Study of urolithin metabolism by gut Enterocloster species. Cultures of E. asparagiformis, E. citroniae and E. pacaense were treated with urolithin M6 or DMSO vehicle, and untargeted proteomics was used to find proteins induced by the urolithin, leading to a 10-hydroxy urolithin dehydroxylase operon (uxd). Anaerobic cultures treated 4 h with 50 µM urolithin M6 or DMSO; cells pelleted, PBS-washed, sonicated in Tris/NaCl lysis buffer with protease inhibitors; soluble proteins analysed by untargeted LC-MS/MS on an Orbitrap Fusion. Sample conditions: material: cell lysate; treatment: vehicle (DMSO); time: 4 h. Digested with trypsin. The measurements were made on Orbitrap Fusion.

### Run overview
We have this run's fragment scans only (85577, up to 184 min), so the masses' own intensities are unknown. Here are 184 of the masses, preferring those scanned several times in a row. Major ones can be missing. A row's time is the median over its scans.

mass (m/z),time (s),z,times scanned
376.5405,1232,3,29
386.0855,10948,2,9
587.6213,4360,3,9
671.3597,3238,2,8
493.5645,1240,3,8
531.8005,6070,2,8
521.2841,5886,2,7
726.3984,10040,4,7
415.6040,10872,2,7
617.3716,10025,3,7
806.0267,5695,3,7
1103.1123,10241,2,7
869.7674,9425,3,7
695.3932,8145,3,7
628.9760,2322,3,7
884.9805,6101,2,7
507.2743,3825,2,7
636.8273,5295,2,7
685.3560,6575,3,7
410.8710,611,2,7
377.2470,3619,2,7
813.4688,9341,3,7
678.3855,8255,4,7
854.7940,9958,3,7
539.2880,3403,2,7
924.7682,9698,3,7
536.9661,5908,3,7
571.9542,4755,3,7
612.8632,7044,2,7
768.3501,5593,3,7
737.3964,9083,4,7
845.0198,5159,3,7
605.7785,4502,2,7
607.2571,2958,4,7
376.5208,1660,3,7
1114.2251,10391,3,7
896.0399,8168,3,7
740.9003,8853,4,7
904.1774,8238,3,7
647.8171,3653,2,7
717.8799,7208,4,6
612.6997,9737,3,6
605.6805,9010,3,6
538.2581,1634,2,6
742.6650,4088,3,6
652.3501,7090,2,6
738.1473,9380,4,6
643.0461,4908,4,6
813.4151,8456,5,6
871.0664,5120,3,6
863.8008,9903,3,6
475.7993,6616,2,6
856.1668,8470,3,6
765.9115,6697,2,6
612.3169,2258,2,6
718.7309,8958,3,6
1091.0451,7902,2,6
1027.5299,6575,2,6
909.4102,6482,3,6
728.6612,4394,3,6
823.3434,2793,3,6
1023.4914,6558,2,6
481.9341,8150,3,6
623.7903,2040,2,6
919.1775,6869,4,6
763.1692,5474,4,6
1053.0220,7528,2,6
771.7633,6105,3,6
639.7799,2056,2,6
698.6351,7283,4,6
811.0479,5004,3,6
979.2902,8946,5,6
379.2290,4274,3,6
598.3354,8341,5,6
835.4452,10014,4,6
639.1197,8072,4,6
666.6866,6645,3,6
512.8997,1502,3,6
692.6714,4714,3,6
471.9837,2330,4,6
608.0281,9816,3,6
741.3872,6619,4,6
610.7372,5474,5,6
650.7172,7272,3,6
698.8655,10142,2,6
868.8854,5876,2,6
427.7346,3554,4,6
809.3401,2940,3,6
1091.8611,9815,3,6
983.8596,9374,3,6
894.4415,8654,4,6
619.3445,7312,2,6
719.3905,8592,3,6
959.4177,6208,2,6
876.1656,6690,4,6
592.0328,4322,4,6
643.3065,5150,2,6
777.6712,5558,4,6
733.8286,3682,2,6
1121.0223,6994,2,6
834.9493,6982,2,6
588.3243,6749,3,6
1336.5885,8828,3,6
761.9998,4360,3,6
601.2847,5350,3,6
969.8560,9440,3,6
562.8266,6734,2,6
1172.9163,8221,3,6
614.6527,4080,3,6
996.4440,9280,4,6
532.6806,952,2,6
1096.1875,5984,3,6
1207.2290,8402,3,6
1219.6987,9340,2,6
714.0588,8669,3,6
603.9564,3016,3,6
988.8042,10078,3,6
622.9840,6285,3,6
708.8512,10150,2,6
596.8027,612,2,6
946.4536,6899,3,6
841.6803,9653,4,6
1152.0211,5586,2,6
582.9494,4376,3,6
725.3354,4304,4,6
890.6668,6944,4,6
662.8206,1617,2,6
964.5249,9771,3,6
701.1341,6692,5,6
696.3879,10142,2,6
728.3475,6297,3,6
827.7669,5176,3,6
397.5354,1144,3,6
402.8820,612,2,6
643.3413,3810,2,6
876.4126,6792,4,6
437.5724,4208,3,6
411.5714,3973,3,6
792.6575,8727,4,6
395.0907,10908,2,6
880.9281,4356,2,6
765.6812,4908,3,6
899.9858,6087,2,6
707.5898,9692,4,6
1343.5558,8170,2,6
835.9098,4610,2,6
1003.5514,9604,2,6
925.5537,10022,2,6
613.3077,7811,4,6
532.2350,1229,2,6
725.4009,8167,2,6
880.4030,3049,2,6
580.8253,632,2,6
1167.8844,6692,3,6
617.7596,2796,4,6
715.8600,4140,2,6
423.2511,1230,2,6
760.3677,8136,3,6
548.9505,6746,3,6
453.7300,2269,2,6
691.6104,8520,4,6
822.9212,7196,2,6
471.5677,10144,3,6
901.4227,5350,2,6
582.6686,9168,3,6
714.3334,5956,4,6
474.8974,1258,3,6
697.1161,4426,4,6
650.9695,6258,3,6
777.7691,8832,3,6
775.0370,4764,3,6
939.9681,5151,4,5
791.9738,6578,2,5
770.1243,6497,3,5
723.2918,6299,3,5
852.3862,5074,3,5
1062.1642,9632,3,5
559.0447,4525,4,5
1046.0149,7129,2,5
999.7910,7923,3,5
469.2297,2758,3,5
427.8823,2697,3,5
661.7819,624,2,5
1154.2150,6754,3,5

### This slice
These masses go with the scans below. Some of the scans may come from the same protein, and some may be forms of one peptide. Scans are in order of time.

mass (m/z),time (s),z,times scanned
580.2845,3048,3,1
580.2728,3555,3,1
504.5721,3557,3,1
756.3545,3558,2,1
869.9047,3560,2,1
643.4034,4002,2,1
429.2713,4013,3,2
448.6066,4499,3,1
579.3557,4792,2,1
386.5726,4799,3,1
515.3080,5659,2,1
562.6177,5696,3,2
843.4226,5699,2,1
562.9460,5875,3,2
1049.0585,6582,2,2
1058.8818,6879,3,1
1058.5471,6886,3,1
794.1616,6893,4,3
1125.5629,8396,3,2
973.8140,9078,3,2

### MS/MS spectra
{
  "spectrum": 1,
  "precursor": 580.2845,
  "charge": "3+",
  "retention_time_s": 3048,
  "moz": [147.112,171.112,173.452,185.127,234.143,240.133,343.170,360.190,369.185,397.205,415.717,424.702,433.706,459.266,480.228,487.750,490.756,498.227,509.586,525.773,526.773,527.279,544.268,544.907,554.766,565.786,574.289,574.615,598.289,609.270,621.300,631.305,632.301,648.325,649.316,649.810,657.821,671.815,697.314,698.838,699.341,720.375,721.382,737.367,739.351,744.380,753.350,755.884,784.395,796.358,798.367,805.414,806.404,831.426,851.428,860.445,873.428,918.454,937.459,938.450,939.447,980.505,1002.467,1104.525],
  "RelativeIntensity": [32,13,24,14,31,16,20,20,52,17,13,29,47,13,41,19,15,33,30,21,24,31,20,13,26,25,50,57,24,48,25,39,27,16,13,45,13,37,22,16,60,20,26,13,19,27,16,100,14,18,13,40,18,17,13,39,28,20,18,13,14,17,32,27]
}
Proposed peptide: ARDHEKEELSFYSK
How sure: 0.99
What each peak is: [(147.112, "y1"), (234.143, "y2"), (343.170, "b3"), (369.185, "b6 2+"), (397.205, "y3"), (424.702, "b7-H2O 2+"), (433.706, "b7 2+"), (480.228, "b4"), (498.227, "b8 2+"), (544.268, "y4"), (554.766, "b9 2+"), (565.786, "y9 2+"), (598.289, "b10 2+"), (609.270, "b5"), (621.300, "y10-H2O 2+"), (631.305, "y5"), (671.815, "b11 2+"), (698.838, "y11 2+"), (737.367, "b6"), (744.380, "y6"), (753.350, "b12 2+"), (873.428, "y7"), (1002.467, "y8")]

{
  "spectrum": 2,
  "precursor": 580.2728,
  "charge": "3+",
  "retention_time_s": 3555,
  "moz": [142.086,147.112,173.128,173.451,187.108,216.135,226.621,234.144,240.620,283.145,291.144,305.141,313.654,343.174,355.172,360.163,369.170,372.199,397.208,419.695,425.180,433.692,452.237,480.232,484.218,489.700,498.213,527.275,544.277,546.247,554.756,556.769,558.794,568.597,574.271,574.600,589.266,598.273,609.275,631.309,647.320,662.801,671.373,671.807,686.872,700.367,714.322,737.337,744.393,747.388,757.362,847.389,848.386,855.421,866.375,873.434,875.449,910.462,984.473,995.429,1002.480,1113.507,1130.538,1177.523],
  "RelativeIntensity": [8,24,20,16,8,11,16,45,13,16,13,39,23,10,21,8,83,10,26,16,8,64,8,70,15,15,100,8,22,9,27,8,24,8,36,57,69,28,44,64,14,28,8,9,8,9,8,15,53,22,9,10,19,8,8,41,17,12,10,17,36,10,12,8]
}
Proposed peptide: ARDHEQEELSFYSK
How sure: 0.99
What each peak is: [(147.112, "y1"), (216.135, "y2-H2O"), (234.144, "y2"), (240.620, "b4 2+"), (305.141, "b5 2+"), (343.174, "b3"), (360.163, "b6-H2O 2+"), (369.170, "b6 2+"), (397.208, "y3"), (425.180, "b7-NH3 2+"), (433.692, "b7 2+"), (452.237, "a4"), (480.232, "b4"), (489.700, "b8-NH3 2+"), (498.213, "b8 2+"), (544.277, "y4"), (546.247, "b9-NH3 2+"), (554.756, "b9 2+"), (556.769, "y9-H2O 2+"), (574.271, "precursor-H2O 3+"), (574.600, "precursor-NH3 3+"), (589.266, "b10-H2O 2+"), (598.273, "b10 2+"), (609.275, "b5"), (631.309, "y5"), (662.801, "b11-H2O 2+"), (671.807, "b11 2+"), (737.337, "b6"), (744.393, "y6"), (855.421, "y7-H2O"), (866.375, "b7"), (873.434, "y7"), (984.473, "y8-H2O"), (1002.480, "y8"), (1113.507, "y9-NH3"), (1130.538, "y9"), (1177.523, "b10-H2O")]

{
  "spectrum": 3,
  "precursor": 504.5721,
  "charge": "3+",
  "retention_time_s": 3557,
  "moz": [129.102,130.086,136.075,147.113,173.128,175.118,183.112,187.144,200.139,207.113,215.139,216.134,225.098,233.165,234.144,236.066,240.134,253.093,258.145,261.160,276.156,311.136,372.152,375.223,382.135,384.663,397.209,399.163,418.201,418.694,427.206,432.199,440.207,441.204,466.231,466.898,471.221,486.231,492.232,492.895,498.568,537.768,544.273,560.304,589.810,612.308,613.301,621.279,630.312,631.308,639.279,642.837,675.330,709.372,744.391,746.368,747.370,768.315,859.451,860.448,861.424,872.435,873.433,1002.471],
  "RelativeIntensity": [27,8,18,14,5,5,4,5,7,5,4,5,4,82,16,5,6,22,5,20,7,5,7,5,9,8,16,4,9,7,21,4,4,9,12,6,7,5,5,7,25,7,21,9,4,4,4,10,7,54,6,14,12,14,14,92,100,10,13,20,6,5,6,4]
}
Against scan 1, this peptide measures about 227.14 Da lighter. The peaks in common include scan 1's y1, y2, y3, y4, y5, y6, y7 and y8. Shifted by that mass, divided by the ion's charge: scan 1's b4 to 253.093 (b2 here), b5 to 382.135 (b3 here), b8 2+ to 384.663 (b6 2+ here), b9 2+ to 441.204 (b7 2+ here).
Proposed peptide: DHEKEELSFYSK
How sure: 0.99
What each peak is: [(129.102, "y1-H2O"), (130.086, "y1-NH3"), (136.075, "Imm-Y"), (147.113, "y1"), (216.134, "y2-H2O"), (225.098, "a2"), (234.144, "y2"), (253.093, "b2"), (311.136, "b5-H2O 2+"), (382.135, "b3"), (384.663, "b6 2+"), (397.209, "y3"), (432.199, "b7-H2O 2+"), (441.204, "b7 2+"), (466.231, "y11 3+"), (498.568, "precursor-H2O 3+"), (544.273, "y4"), (613.301, "y5-H2O"), (630.312, "y10 2+"), (631.308, "y5"), (639.279, "b5"), (744.391, "y6"), (768.315, "b6"), (873.433, "y7"), (1002.471, "y8")]
Probable co-eluting peptide: FLADNAVEK [z=2] - b2 261.160, y2 276.156, y3 375.223, y5 560.304, y6 675.330, y7 746.368, y8 859.451

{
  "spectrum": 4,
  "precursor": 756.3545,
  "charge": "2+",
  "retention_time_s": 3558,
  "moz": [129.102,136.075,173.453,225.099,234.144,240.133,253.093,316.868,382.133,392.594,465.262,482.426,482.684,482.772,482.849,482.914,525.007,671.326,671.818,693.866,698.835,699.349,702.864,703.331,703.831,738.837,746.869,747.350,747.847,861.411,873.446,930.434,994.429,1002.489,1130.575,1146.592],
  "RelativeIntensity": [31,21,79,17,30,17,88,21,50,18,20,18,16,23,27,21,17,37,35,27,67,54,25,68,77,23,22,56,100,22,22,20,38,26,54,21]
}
Same neutral mass as scan 3, in a different charge state and at about the same time. Recurring here: scan 3's b2, b3, y2, y7 and y8.
Proposed peptide: DHEKEELSFYSK
How sure: 0.99
What each peak is: [(129.102, "y1-H2O"), (136.075, "Imm-Y"), (225.099, "a2"), (234.144, "y2"), (253.093, "b2"), (382.133, "b3"), (698.835, "y11 2+"), (747.350, "precursor-H2O 2+"), (747.847, "precursor-NH3 2+"), (873.446, "y7"), (1002.489, "y8"), (1130.575, "y9")]

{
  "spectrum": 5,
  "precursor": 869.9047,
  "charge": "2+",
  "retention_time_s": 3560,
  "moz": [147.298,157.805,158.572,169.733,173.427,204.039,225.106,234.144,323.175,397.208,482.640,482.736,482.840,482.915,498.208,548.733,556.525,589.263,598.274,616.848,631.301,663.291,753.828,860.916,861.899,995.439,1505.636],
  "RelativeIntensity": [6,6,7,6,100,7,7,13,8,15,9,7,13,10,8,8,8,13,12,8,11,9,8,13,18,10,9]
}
The same neutral mass as scan 2, in a different charge state and at about the same time. The peaks in common include that scan's b8 2+, b10 2+, y2, y3 and y5.
Proposed peptide: ARDHEQEELSFYSK
How sure: 0.90
What each peak is: [(234.144, "y2"), (397.208, "y3"), (498.208, "b8 2+"), (589.263, "b10-H2O 2+"), (598.274, "b10 2+"), (631.301, "y5"), (663.291, "b11-NH3 2+"), (860.916, "precursor-H2O 2+"), (1505.636, "b12")]

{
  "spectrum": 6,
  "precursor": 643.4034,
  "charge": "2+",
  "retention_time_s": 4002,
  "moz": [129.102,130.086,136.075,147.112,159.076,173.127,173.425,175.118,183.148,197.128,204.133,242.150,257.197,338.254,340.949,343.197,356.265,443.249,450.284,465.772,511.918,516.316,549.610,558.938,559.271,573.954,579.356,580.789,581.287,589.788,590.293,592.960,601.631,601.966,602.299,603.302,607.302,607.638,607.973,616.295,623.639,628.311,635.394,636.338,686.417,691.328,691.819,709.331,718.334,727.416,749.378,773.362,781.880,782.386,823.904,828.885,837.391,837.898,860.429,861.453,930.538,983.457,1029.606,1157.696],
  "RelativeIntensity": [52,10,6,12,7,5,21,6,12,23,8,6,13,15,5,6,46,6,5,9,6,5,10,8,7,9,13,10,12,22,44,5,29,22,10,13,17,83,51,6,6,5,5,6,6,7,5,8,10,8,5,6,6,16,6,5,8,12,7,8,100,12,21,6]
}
Proposed peptide: KKVPFGIAQIGK
How sure: 0.99
What each peak is: [(129.102, "y1-H2O"), (130.086, "y1-NH3"), (147.112, "y1"), (204.133, "y2"), (242.150, "int(GIA)"), (257.197, "b2"), (338.254, "b3-H2O"), (356.265, "b3"), (465.772, "y9 2+"), (516.316, "y5"), (579.356, "y11 2+"), (686.417, "y7"), (930.538, "y9"), (1029.606, "y10"), (1157.696, "y11")]

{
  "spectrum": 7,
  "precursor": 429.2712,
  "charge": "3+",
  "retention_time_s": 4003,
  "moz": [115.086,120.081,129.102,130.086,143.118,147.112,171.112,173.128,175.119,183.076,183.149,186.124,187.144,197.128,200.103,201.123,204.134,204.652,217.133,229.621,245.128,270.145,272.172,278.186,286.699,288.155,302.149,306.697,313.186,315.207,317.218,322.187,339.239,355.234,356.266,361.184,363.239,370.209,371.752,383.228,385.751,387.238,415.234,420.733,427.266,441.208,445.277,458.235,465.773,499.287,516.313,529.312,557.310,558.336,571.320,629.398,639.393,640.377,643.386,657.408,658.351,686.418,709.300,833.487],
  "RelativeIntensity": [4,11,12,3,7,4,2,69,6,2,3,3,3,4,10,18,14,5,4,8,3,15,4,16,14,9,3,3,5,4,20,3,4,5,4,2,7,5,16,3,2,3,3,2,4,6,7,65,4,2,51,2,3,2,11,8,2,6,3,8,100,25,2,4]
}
Same neutral mass as scan 6, at another charge and at about the same time. Shared peaks include that scan's b3, y1, y2, y5, y7 and y9 2+.
Proposed peptide: KKVPFGIAQIGK
How sure: 0.99
What each peak is: [(120.081, "Imm-F"), (129.102, "b2 2+"), (130.086, "y1-NH3"), (147.112, "y1"), (186.124, "y2-H2O"), (204.134, "y2"), (302.149, "int(PFG)"), (313.186, "int(IAQ)"), (317.218, "y3"), (339.239, "b3-NH3"), (356.266, "b3"), (370.209, "int(GIAQ)"), (385.751, "b7 2+"), (415.234, "int(PFGI)"), (427.266, "y4-H2O"), (445.277, "y4"), (465.773, "y9 2+"), (499.287, "y5-NH3"), (516.313, "y5"), (629.398, "y6"), (639.393, "b6-H2O"), (640.377, "b6-NH3"), (657.408, "b6"), (686.418, "y7"), (833.487, "y8")]

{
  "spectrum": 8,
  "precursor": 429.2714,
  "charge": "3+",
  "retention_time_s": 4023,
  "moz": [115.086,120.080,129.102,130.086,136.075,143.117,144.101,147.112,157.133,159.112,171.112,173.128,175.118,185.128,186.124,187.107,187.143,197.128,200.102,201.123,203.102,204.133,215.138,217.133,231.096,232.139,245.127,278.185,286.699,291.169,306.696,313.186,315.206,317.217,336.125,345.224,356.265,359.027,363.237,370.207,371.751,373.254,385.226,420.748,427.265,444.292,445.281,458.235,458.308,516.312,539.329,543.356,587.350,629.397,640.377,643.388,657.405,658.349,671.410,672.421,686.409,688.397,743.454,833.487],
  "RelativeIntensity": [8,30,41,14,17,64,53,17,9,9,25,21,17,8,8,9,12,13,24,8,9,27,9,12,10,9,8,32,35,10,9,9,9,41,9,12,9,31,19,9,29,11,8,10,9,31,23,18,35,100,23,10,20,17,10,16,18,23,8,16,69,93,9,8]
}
The same neutral mass as scan 6, at another charge and at about the same time. The peaks in common include scan 6's b3, y1, y2 and y5.
Proposed peptide: KKVPFGIAQIGK
How sure: 0.99
What each peak is: [(120.080, "Imm-F"), (129.102, "b2 2+"), (130.086, "y1-NH3"), (147.112, "y1"), (159.112, "y3 2+"), (186.124, "y2-H2O"), (187.107, "y2-NH3"), (204.133, "y2"), (313.186, "int(IAQ)"), (315.206, "y6 2+"), (317.217, "y3"), (356.265, "b3"), (370.207, "int(GIAQ)"), (427.265, "y4-H2O"), (516.312, "y5"), (629.397, "y6"), (640.377, "b6-NH3"), (657.405, "b6"), (833.487, "y8")]

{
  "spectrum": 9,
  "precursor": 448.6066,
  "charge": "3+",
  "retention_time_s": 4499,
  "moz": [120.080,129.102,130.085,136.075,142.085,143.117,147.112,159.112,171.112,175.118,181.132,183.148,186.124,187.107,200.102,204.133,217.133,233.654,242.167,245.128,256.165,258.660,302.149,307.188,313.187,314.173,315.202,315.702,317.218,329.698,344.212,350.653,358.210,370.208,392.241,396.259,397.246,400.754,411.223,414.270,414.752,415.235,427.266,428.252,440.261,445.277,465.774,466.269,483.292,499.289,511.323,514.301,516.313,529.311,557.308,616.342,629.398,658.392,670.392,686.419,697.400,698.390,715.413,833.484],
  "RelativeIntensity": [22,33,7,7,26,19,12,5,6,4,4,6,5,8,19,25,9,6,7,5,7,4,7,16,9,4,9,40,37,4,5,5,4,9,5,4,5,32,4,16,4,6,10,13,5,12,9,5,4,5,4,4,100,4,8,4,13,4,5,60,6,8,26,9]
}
Proposed peptide: K(cm)KVPFGIAQIGK
How sure: 0.40
Also possible: KK(cm)VPFGIAQIGK (prob. 0.35); something unlisted (prob. 0.25)
The doubt is over which residue is modified.
What each peak is (first sequence): [(120.080, "Imm-F"), (129.102, "y1-H2O"), (130.085, "y1-NH3"), (143.117, "int(GI-CO)"), (147.112, "y1"), (159.112, "y3 2+"), (171.112, "int(GI)"), (186.124, "y2-H2O"), (187.107, "y2-NH3"), (200.102, "int(AQ)"), (204.133, "y2"), (217.133, "int(PF-CO)"), (245.128, "int(PF)"), (256.165, "b4 2+"), (258.660, "y5 2+"), (302.149, "int(PFG)"), (313.187, "int(IAQ)"), (315.202, "b2"), (317.218, "y3"), (329.698, "b5 2+"), (358.210, "b6 2+"), (370.208, "int(GIAQ)"), (396.259, "b3-H2O"), (397.246, "b3-NH3"), (414.270, "b3"), (414.752, "b7 2+"), (415.235, "int(PFGI)"), (427.266, "y4-H2O"), (428.252, "y4-NH3"), (445.277, "y4"), (465.774, "y9 2+"), (499.289, "y5-NH3"), (511.323, "b4"), (514.301, "b9 2+"), (516.313, "y5"), (629.398, "y6"), (658.392, "b5"), (686.419, "y7"), (697.400, "b6-H2O"), (698.390, "b6-NH3"), (715.413, "b6"), (833.484, "y8")]

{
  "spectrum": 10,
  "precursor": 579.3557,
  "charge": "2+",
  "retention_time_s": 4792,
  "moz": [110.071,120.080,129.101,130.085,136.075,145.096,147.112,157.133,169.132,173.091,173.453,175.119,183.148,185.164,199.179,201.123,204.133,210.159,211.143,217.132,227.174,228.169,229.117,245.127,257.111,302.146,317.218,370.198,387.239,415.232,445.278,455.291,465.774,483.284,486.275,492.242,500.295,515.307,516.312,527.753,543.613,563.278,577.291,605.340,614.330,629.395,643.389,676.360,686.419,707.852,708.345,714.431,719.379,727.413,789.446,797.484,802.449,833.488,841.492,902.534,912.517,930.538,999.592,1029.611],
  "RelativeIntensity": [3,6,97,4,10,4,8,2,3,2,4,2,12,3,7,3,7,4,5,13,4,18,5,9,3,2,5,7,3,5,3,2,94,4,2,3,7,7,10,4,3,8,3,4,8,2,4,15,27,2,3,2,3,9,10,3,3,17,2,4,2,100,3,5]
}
Against scan 7, the neutral mass is about 128.09 Da lighter. The peaks in common include scan 7's y2, y3, y4, y5, y6, y7, y8 and y9 2+. Moved by the same mass: that scan's b3 to 228.169 (b2 here).
Proposed peptide: KVPFGIAQIGK
How sure: 0.99
What each peak is: [(120.080, "Imm-F"), (129.101, "y1-H2O"), (130.085, "y1-NH3"), (147.112, "y1"), (204.133, "y2"), (210.159, "b2-H2O"), (211.143, "b2-NH3"), (217.132, "int(PF-CO)"), (228.169, "b2"), (245.127, "int(PF)"), (317.218, "y3"), (415.232, "int(PFGI)"), (445.278, "y4"), (465.774, "y9 2+"), (515.307, "y10 2+"), (516.312, "y5"), (614.330, "int(PFGIAQ)"), (629.395, "y6"), (686.419, "y7"), (833.488, "y8"), (841.492, "b8"), (930.538, "y9"), (1029.611, "y10")]

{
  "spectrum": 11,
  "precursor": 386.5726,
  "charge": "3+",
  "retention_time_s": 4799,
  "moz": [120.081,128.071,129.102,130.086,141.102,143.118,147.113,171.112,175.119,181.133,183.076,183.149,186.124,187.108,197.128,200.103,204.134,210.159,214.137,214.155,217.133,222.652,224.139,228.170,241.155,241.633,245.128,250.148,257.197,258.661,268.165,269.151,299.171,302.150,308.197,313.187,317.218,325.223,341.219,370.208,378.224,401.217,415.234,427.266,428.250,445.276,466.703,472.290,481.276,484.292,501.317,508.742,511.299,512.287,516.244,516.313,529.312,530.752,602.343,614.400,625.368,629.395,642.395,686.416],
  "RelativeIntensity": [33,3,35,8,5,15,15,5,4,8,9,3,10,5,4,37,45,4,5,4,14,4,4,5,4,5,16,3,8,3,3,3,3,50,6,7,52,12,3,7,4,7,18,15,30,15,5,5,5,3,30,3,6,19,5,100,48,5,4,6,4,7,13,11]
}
The same neutral mass as scan 10, in a different charge state and at about the same time. Recurring here: scan 10's b2, y1, y2, y3, y4, y5, y6 and y7.
Proposed peptide: KVPFGIAQIGK
How sure: 0.99
What each peak is: [(120.081, "Imm-F"), (129.102, "y1-H2O"), (130.086, "y1-NH3"), (143.118, "int(GI-CO)"), (147.113, "y1"), (171.112, "int(GI)"), (186.124, "y2-H2O"), (187.108, "y2-NH3"), (197.128, "int(VP)"), (200.103, "int(AQ)"), (204.134, "y2"), (210.159, "b2-H2O"), (217.133, "int(PF-CO)"), (228.170, "b2"), (245.128, "int(PF)"), (250.148, "y5-NH3 2+"), (258.661, "y5 2+"), (299.171, "int(QIG)"), (302.150, "int(PFG)"), (308.197, "b3-NH3"), (313.187, "b6-NH3 2+"), (317.218, "y3"), (325.223, "b3"), (370.208, "int(GIAQ)"), (401.217, "int(VPFG)"), (415.234, "int(PFGI)"), (427.266, "y4-H2O"), (428.250, "y4-NH3"), (445.276, "y4"), (472.290, "b4"), (501.317, "a5"), (511.299, "b5-H2O"), (512.287, "b5-NH3"), (516.313, "y5"), (529.312, "b5"), (614.400, "a6"), (625.368, "b6-NH3"), (629.395, "y6"), (642.395, "b6"), (686.416, "y7")]

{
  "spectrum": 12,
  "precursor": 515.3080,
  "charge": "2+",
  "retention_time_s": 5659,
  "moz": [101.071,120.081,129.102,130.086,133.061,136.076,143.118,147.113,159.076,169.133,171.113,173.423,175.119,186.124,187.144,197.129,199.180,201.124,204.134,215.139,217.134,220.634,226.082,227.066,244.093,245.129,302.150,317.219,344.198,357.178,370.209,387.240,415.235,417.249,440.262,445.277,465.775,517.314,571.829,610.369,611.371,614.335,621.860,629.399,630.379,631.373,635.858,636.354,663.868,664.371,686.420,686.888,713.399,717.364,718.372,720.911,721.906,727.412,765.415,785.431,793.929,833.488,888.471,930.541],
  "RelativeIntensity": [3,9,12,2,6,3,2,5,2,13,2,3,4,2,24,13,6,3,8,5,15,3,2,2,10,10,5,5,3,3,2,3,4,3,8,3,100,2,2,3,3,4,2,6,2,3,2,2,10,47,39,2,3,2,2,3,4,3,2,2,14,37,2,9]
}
Against scan 11, this peptide measures about 128.09 Da lighter. The peaks in common include scan 11's y1, y2, y3, y4, y6 and y7. Moved by the same mass: that scan's b3 to 197.129 (b2 here), b4 to 344.198 (b3 here).
Proposed peptide: VPFGIAQIGK
How sure: 0.99
What each peak is: [(101.071, "Imm-Q"), (120.081, "Imm-F"), (129.102, "y1-H2O"), (130.086, "y1-NH3"), (143.118, "int(GI-CO)"), (147.113, "y1"), (169.133, "a2"), (171.113, "int(GI)"), (186.124, "y2-H2O"), (197.129, "b2"), (204.134, "y2"), (217.134, "int(PF-CO)"), (245.129, "int(PF)"), (302.150, "int(PFG)"), (317.219, "y3"), (344.198, "b3"), (370.209, "int(GIAQ)"), (415.235, "int(PFGI)"), (417.249, "y8 2+"), (445.277, "y4"), (465.775, "y9 2+"), (614.335, "int(PFGIAQ)"), (629.399, "y6"), (686.420, "y7"), (713.399, "b7"), (833.488, "y8"), (930.541, "y9")]

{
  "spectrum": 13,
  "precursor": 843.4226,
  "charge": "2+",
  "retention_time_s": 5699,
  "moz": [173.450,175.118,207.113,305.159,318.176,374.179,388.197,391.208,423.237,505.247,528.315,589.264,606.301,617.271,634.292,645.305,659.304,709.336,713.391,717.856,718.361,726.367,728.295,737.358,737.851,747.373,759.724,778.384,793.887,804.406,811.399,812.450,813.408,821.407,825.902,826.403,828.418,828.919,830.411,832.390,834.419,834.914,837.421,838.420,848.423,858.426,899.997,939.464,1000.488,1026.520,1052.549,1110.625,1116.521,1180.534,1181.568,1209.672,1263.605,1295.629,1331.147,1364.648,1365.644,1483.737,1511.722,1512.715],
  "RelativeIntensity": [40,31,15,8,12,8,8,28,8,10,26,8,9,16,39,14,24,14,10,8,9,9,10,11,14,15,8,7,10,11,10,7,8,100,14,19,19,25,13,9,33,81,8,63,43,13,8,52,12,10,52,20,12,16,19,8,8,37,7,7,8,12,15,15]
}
Proposed peptide: SFRNEITPGNFTFR
How sure: 0.99
What each peak is: [(175.118, "y1"), (207.113, "a2"), (305.159, "y2-NH3"), (374.179, "b3-NH3"), (391.208, "b3"), (423.237, "y3"), (505.247, "b4"), (606.301, "a5"), (617.271, "b5-NH3"), (634.292, "b5"), (717.856, "y12-NH3 2+"), (718.361, "y12-NH3 2+ isotope"), (726.367, "y12 2+"), (747.373, "b6"), (830.411, "b7-H2O"), (834.419, "precursor-H2O 2+"), (834.914, "precursor-NH3 2+"), (838.420, "y7"), (848.423, "b7"), (939.464, "y8"), (1052.549, "y9"), (1263.605, "b11"), (1295.629, "y11"), (1364.648, "b12"), (1365.644, "b12 isotope"), (1511.722, "b13"), (1512.715, "b13 isotope")]

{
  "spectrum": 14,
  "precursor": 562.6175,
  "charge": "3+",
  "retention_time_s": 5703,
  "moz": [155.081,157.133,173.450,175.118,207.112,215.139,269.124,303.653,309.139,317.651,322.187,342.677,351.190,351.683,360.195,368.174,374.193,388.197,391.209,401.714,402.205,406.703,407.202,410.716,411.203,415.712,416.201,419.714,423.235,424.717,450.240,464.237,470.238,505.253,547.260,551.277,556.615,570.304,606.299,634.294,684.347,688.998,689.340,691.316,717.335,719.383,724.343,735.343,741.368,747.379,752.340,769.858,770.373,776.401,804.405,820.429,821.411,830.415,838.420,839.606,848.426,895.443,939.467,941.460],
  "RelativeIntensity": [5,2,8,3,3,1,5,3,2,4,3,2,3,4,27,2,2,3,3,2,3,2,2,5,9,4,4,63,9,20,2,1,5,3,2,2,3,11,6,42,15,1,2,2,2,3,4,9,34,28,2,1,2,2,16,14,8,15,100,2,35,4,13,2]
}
Same neutral mass as scan 13, at another charge and at about the same time. Recurring here: scan 13's b4, b5, b6, b7, y1, y3, y7 and y8.
Proposed peptide: SFRNEITPGNFTFR
How sure: 0.99
What each peak is: [(155.081, "int(PG)"), (175.118, "y1"), (207.112, "a2"), (215.139, "int(IT)"), (269.124, "int(PGN)"), (309.139, "b5-NH3 2+"), (317.651, "b5 2+"), (322.187, "y2"), (342.677, "y5 2+"), (374.193, "b6 2+"), (391.209, "b3"), (411.203, "y7-NH3 2+"), (415.712, "b7-H2O 2+"), (416.201, "b7-NH3 2+"), (419.714, "y7 2+"), (423.235, "y3"), (424.717, "b7 2+"), (464.237, "b8-H2O 2+"), (470.238, "y8 2+"), (505.253, "b4"), (547.260, "int(FRNE)"), (556.615, "precursor-H2O 3+"), (570.304, "y4"), (606.299, "a5"), (634.294, "b5"), (684.347, "y5"), (719.383, "a6"), (724.343, "y6-NH3"), (741.368, "y6"), (747.379, "b6"), (820.429, "a7"), (830.415, "b7-H2O"), (838.420, "y7"), (848.426, "b7"), (939.467, "y8")]

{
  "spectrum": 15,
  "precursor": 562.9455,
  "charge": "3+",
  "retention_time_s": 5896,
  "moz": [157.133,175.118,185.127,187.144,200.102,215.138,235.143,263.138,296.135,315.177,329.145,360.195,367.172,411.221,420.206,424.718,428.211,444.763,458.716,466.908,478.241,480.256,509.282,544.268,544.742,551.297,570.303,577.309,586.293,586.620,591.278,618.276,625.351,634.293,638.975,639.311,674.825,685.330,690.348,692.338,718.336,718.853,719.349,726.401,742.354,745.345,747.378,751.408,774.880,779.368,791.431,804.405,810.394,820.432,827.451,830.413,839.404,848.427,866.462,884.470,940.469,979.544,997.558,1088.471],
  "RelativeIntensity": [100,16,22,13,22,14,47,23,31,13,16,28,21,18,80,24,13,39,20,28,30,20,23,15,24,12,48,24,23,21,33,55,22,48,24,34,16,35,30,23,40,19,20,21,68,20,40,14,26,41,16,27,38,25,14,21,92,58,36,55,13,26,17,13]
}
Against scan 14, the neutral mass is about 0.98 Da heavier. The peaks in common include that scan's b5, b6, b7, b7 2+, y1 and y4. Moved by the same mass, divided by the ion's charge: that scan's y5 to 685.330, y6 to 742.354, y7 to 839.404, y7 2+ to 420.206.
Proposed peptide: SFRNEITPGN(deam)FTFR
How sure: 0.99
What each peak is: [(175.118, "y1"), (420.206, "y7 2+"), (424.718, "b7 2+"), (570.303, "y4"), (634.293, "b5"), (685.330, "y5"), (742.354, "y6"), (747.378, "b6"), (820.432, "a7"), (830.413, "b7-H2O"), (839.404, "y7"), (848.427, "b7")]

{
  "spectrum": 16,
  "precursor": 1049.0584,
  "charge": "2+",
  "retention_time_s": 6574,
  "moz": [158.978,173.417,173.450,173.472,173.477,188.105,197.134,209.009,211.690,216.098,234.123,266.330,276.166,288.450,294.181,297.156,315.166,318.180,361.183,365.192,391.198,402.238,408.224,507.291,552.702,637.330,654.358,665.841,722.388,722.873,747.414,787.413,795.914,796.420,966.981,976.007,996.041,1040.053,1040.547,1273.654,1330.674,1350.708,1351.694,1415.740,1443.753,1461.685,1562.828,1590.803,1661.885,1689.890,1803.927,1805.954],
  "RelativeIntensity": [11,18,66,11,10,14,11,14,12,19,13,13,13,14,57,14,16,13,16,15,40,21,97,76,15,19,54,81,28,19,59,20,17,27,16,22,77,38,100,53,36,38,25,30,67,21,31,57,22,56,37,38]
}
Proposed peptide: NTVYLRPETAQGIFVNFK
How sure: 0.99
What each peak is: [(188.105, "a2"), (216.098, "b2"), (294.181, "y2"), (297.156, "b3-H2O"), (315.166, "b3"), (318.180, "int(GIF)"), (391.198, "y3-NH3"), (408.224, "y3"), (507.291, "y4"), (637.330, "b11 2+"), (654.358, "y5"), (665.841, "b12 2+"), (722.388, "b13 2+"), (747.414, "b6"), (795.914, "b14 2+"), (796.420, "b14 2+ isotope"), (976.007, "b17 2+"), (1040.053, "precursor-H2O 2+"), (1040.547, "precursor-NH3 2+"), (1273.654, "b11"), (1330.674, "b12"), (1350.708, "y12"), (1443.753, "b13"), (1689.890, "b15"), (1803.927, "b16")]

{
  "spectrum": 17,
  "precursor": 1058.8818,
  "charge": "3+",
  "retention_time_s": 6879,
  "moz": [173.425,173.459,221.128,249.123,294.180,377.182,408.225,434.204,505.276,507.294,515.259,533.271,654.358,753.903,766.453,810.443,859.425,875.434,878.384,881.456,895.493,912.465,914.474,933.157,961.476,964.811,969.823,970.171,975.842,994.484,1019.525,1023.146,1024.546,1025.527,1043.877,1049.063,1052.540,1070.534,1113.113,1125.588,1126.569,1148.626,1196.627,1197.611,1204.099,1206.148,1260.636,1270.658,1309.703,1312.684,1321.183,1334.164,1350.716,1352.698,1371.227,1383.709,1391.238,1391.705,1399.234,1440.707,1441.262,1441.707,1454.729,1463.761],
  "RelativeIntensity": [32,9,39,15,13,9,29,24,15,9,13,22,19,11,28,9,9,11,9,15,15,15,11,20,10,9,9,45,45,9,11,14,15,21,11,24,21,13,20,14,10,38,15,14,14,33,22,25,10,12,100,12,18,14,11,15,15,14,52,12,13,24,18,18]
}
Proposed peptide: TFQGVTEDAKNTVYLRPETAQGIFVNFK selected as M+1
How sure: 0.99
What each peak is: [(221.128, "a2"), (249.123, "b2"), (294.180, "y2"), (377.182, "b3"), (408.225, "y3"), (434.204, "b4"), (505.276, "a5"), (507.294, "y4"), (515.259, "b5-H2O"), (533.271, "b5"), (654.358, "y5"), (753.903, "y13 2+"), (810.443, "y14 2+"), (878.384, "b8"), (912.465, "b16 2+"), (933.157, "y25 3+"), (975.842, "y26 3+"), (1025.527, "b18 2+"), (1049.063, "y18 2+"), (1052.540, "precursor-H2O 3+"), (1113.113, "y19 2+"), (1148.626, "y20 2+"), (1197.611, "y21-NH3 2+"), (1204.099, "b22 2+"), (1206.148, "y21 2+"), (1260.636, "b23 2+"), (1270.658, "y22 2+"), (1312.684, "y23-NH3 2+"), (1321.183, "y23 2+"), (1334.164, "b24 2+"), (1350.716, "y12"), (1383.709, "b25 2+"), (1391.705, "b13"), (1399.234, "y25 2+"), (1440.707, "b26 2+"), (1454.729, "y26-NH3 2+")]

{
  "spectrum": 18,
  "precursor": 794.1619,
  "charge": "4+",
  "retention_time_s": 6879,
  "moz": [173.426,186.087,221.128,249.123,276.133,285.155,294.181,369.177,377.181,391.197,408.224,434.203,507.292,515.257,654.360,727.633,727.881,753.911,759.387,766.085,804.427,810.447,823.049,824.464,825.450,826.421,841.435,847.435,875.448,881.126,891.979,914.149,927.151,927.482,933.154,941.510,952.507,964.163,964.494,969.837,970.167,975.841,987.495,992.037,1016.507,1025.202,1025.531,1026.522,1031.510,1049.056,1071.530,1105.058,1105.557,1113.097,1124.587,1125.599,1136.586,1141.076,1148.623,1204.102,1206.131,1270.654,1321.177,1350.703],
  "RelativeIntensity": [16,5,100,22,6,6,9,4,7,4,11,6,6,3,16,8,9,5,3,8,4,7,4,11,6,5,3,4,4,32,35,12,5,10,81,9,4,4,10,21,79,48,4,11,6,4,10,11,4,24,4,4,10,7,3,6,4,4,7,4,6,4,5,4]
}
Compared with scan 16, the neutral mass is about 1076.52 Da heavier. The peaks in common include that scan's y2, y3, y4, y5 and y12. Moved by the same mass, divided by the ion's charge: that scan's b12 2+ to 1204.102 (b22 2+ here).
Proposed peptide: TFQGVTEDAKNTVYLRPETAQGIFVNFK
How sure: 0.99
What each peak is: [(186.087, "int(QG)"), (221.128, "a2"), (249.123, "b2"), (276.133, "int(FQ)"), (285.155, "int(QGV)"), (294.181, "y2"), (377.181, "b3"), (391.197, "y3-NH3"), (408.224, "y3"), (434.203, "b4"), (507.292, "y4"), (515.257, "b5-H2O"), (654.360, "y5"), (753.911, "y13 2+"), (766.085, "y20 3+"), (804.427, "y21 3+"), (810.447, "y14 2+"), (824.464, "y7"), (847.435, "y22 3+"), (881.126, "y23 3+"), (891.979, "y15 2+"), (914.149, "y24 3+"), (933.154, "y25 3+"), (941.510, "y16 2+"), (975.841, "y26 3+"), (992.037, "y17 2+"), (1016.507, "b18-H2O 2+"), (1049.056, "y18 2+"), (1113.097, "y19 2+"), (1148.623, "y20 2+"), (1204.102, "b22 2+"), (1206.131, "y21 2+"), (1270.654, "y22 2+"), (1321.177, "y23 2+"), (1350.703, "y12")]

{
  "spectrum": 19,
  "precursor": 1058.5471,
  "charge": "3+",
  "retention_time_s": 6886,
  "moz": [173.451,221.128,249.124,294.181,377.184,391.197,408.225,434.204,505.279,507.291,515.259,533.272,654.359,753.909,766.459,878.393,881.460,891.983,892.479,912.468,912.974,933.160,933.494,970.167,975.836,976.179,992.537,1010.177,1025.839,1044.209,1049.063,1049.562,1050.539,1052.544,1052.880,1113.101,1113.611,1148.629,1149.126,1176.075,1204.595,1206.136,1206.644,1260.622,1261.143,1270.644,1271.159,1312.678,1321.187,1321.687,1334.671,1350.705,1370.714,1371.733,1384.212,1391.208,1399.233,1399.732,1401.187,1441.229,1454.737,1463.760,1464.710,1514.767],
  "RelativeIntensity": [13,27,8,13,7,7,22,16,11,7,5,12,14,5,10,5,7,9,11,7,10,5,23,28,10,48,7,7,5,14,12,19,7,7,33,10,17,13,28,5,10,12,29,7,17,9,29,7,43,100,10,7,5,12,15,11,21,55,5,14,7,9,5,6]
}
Same neutral mass as scan 18, at another charge and at about the same time. The peaks in common include scan 18's y13 2+, y15 2+, y18 2+, y19 2+, y20 2+, y21 2+, y23 2+ and y25 3+.
Proposed peptide: TFQGVTEDAKNTVYLRPETAQGIFVNFK
How sure: 0.99
What each peak is: [(221.128, "a2"), (249.124, "b2"), (294.181, "y2"), (377.184, "b3"), (391.197, "y3-NH3"), (408.225, "y3"), (434.204, "b4"), (505.279, "a5"), (507.291, "y4"), (515.259, "b5-H2O"), (533.272, "b5"), (654.359, "y5"), (753.909, "y13 2+"), (878.393, "b8"), (891.983, "y15 2+"), (892.479, "y15 2+ isotope"), (912.468, "b16 2+"), (912.974, "b16 2+ isotope"), (933.160, "y25 3+"), (1049.063, "y18 2+"), (1049.562, "y18 2+ isotope"), (1052.544, "precursor-H2O 3+"), (1052.880, "precursor-NH3 3+"), (1113.101, "y19 2+"), (1113.611, "y19 2+ isotope"), (1148.629, "y20 2+"), (1149.126, "y20 2+ isotope"), (1206.136, "y21 2+"), (1206.644, "y21 2+ isotope"), (1312.678, "y23-NH3 2+"), (1321.187, "y23 2+"), (1321.687, "y23 2+ isotope"), (1350.705, "y12"), (1370.714, "y24 2+"), (1399.233, "y25 2+"), (1399.732, "y25 2+ isotope"), (1454.737, "y26-NH3 2+")]

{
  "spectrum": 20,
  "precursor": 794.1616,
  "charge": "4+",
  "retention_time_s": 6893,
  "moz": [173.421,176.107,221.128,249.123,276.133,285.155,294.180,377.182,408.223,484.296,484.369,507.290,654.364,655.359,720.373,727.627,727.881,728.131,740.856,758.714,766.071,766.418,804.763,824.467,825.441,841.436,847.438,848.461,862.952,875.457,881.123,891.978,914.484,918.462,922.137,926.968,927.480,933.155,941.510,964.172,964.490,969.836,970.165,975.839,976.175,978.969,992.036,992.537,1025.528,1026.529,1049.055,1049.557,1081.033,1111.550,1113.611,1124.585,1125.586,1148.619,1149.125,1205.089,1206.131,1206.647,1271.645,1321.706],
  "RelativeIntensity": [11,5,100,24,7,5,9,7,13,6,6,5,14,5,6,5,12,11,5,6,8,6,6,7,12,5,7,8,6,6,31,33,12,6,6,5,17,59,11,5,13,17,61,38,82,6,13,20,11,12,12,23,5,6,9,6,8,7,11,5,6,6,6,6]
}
Same precursor as scan 18 and at about the same time. Recurring here: scan 18's y18 2+, y20 2+, y20 3+, y21 2+, y22 3+, y23 3+, y25 3+ and y26 3+.
Proposed peptide: TFQGVTEDAKNTVYLRPETAQGIFVNFK
How sure: 0.99
What each peak is: [(221.128, "a2"), (249.123, "b2"), (276.133, "int(FQ)"), (285.155, "int(QGV)"), (294.180, "y2"), (377.182, "b3"), (408.223, "y3"), (507.290, "y4"), (654.364, "y5"), (766.071, "y20 3+"), (824.467, "y7"), (847.438, "y22 3+"), (881.123, "y23 3+"), (891.978, "y15 2+"), (933.155, "y25 3+"), (941.510, "y16 2+"), (975.839, "y26 3+"), (976.175, "y26 3+ isotope"), (992.036, "y17 2+"), (992.537, "y17 2+ isotope"), (1025.528, "b18 2+"), (1049.055, "y18 2+"), (1049.557, "y18 2+ isotope"), (1111.550, "b20 2+"), (1148.619, "y20 2+"), (1149.125, "y20 2+ isotope"), (1206.131, "y21 2+")]

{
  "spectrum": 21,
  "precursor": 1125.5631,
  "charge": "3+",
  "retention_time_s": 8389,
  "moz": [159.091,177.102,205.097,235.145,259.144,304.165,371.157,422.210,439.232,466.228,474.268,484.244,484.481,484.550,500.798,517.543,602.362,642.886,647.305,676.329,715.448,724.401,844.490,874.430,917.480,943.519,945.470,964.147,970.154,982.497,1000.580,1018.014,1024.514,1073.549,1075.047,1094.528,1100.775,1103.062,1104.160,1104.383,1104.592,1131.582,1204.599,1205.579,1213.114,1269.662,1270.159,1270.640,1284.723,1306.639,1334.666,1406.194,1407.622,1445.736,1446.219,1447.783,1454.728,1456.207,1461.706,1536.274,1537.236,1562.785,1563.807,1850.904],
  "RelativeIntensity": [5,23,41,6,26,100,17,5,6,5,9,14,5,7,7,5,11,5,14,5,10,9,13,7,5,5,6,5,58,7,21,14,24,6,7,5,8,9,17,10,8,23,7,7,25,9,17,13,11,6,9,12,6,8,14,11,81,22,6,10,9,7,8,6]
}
Proposed peptide: GFVYPGSEIYGGLANTWDYGNLGVELKNNVK
How sure: 0.99
What each peak is: [(159.091, "Imm-W"), (177.102, "a2"), (205.097, "b2"), (304.165, "b3"), (371.157, "int(PGSE)"), (474.268, "y4"), (484.244, "int(PGSEI)"), (500.798, "y9 2+"), (602.362, "y5"), (647.305, "int(PGSEIY)"), (715.448, "y6"), (724.401, "y13 2+"), (844.490, "y7"), (982.497, "y17 2+"), (1000.580, "y9"), (1018.014, "y18 2+"), (1024.514, "y28 3+"), (1103.062, "y20 2+"), (1131.582, "y21 2+"), (1204.599, "y22-NH3 2+"), (1213.114, "y22 2+"), (1269.662, "y23 2+"), (1270.159, "y23 2+ isotope"), (1284.723, "y12"), (1406.194, "y26 2+"), (1445.736, "y27-H2O 2+"), (1446.219, "y27-NH3 2+"), (1447.783, "y13"), (1454.728, "y27 2+"), (1536.274, "y28 2+")]

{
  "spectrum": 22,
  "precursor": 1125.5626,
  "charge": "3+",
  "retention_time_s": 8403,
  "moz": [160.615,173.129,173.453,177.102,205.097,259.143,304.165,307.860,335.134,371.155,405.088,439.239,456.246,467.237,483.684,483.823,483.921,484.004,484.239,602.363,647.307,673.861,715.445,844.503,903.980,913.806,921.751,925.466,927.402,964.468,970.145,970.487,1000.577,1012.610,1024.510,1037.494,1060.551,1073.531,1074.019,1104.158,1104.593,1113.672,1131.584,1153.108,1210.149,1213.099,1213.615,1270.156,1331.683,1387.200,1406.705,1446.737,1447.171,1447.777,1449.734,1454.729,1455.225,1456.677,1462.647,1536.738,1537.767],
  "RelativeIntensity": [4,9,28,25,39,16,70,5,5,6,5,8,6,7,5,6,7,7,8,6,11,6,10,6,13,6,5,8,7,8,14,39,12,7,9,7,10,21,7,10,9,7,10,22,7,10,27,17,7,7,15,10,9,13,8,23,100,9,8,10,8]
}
Same precursor as scan 21 and at about the same time. The peaks in common include that scan's y6, y7, y9, y13, y21 2+, y22 2+, y27 2+ and y28 3+.
Proposed peptide: GFVYPGSEIYGGLANTWDYGNLGVELKNNVK
How sure: 0.90
What each peak is: [(177.102, "a2"), (205.097, "b2"), (304.165, "b3"), (335.134, "int(YGN)"), (371.155, "int(PGSE)"), (467.237, "b4"), (484.239, "int(PGSEI)"), (602.363, "y5"), (647.307, "int(PGSEIY)"), (715.445, "y6"), (844.503, "y7"), (925.466, "y16 2+"), (1000.577, "y9"), (1024.510, "y28 3+"), (1113.672, "y10"), (1131.584, "y21 2+"), (1213.099, "y22 2+"), (1447.777, "y13"), (1454.729, "y27 2+")]

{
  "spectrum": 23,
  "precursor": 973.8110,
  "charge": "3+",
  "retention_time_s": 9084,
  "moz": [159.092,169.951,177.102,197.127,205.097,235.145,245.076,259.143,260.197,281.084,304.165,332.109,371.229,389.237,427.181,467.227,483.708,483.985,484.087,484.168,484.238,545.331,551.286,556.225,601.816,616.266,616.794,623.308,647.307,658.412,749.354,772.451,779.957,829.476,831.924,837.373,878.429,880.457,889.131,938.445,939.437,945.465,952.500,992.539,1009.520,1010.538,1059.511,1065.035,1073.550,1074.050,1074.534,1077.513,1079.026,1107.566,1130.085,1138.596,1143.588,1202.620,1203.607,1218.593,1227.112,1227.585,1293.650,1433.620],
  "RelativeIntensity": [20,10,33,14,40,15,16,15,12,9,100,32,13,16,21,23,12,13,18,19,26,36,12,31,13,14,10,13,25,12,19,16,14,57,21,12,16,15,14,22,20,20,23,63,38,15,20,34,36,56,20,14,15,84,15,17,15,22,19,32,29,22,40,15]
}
Against scan 22, this peptide measures about 455.25 Da lighter. The peaks in common include that scan's b2, b3 and b4. Moved by the same mass: scan 22's y6 to 260.197 (y2 here), y7 to 389.237 (y3 here), y9 to 545.331 (y5 here), y10 to 658.412 (y6 here), y13 to 992.539 (y9 here).
Proposed peptide: GFVYPGSEIYGGLANTWDYGNLGVELK
How sure: 0.99
What each peak is: [(159.092, "Imm-W"), (177.102, "a2"), (205.097, "b2"), (260.197, "y2"), (304.165, "b3"), (371.229, "y3-H2O"), (389.237, "y3"), (467.227, "b4"), (484.238, "int(PGSEI)"), (545.331, "y5"), (658.412, "y6"), (772.451, "y7"), (829.476, "y8"), (837.373, "b8"), (992.539, "y9"), (1107.566, "y10"), (1218.593, "y23-NH3 2+"), (1227.112, "y23 2+"), (1293.650, "y11")]

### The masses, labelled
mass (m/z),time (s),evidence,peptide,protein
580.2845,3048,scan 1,ARDHEKEELSFYSK,glyQS
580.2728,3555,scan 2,ARDHEQEELSFYSK,a variant or close relative of glyQS
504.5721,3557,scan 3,DHEKEELSFYSK,glyQS
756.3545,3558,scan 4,DHEKEELSFYSK,glyQS
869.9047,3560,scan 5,ARDHEQEELSFYSK,a variant or close relative of glyQS
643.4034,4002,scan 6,KKVPFGIAQIGK,glyQS
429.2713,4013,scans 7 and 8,KKVPFGIAQIGK,glyQS
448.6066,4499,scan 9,K(cm)KVPFGIAQIGK (only a guess),"glyQS, if the peptide is right"
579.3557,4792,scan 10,KVPFGIAQIGK,glyQS
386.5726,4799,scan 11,KVPFGIAQIGK,glyQS
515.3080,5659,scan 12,VPFGIAQIGK,glyQS
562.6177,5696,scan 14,SFRNEITPGNFTFR,glyQS
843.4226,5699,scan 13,SFRNEITPGNFTFR,glyQS
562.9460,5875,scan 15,SFRNEITPGN(deam)FTFR,glyQS
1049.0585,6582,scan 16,NTVYLRPETAQGIFVNFK,glyQS
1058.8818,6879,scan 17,TFQGVTEDAKNTVYLRPETAQGIFVNFK selected as M+1,glyQS
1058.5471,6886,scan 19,TFQGVTEDAKNTVYLRPETAQGIFVNFK,glyQS
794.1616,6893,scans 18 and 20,TFQGVTEDAKNTVYLRPETAQGIFVNFK,glyQS
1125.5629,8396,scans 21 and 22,GFVYPGSEIYGGLANTWDYGNLGVELKNNVK,glyQS
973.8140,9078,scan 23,GFVYPGSEIYGGLANTWDYGNLGVELK,glyQS

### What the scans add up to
- Scans 1, 2, 3, 4, 5, 6, 7, 8, 10, 11, 12, 13, 14, 15, 16, 17, 18, 19, 20, 21, 22 and 23: 11 peptides of Glycine--tRNA ligase (glyQS, A0ABV2G217, Enterocloster citroniae) or of its close relatives. Scan 9 may belong here too.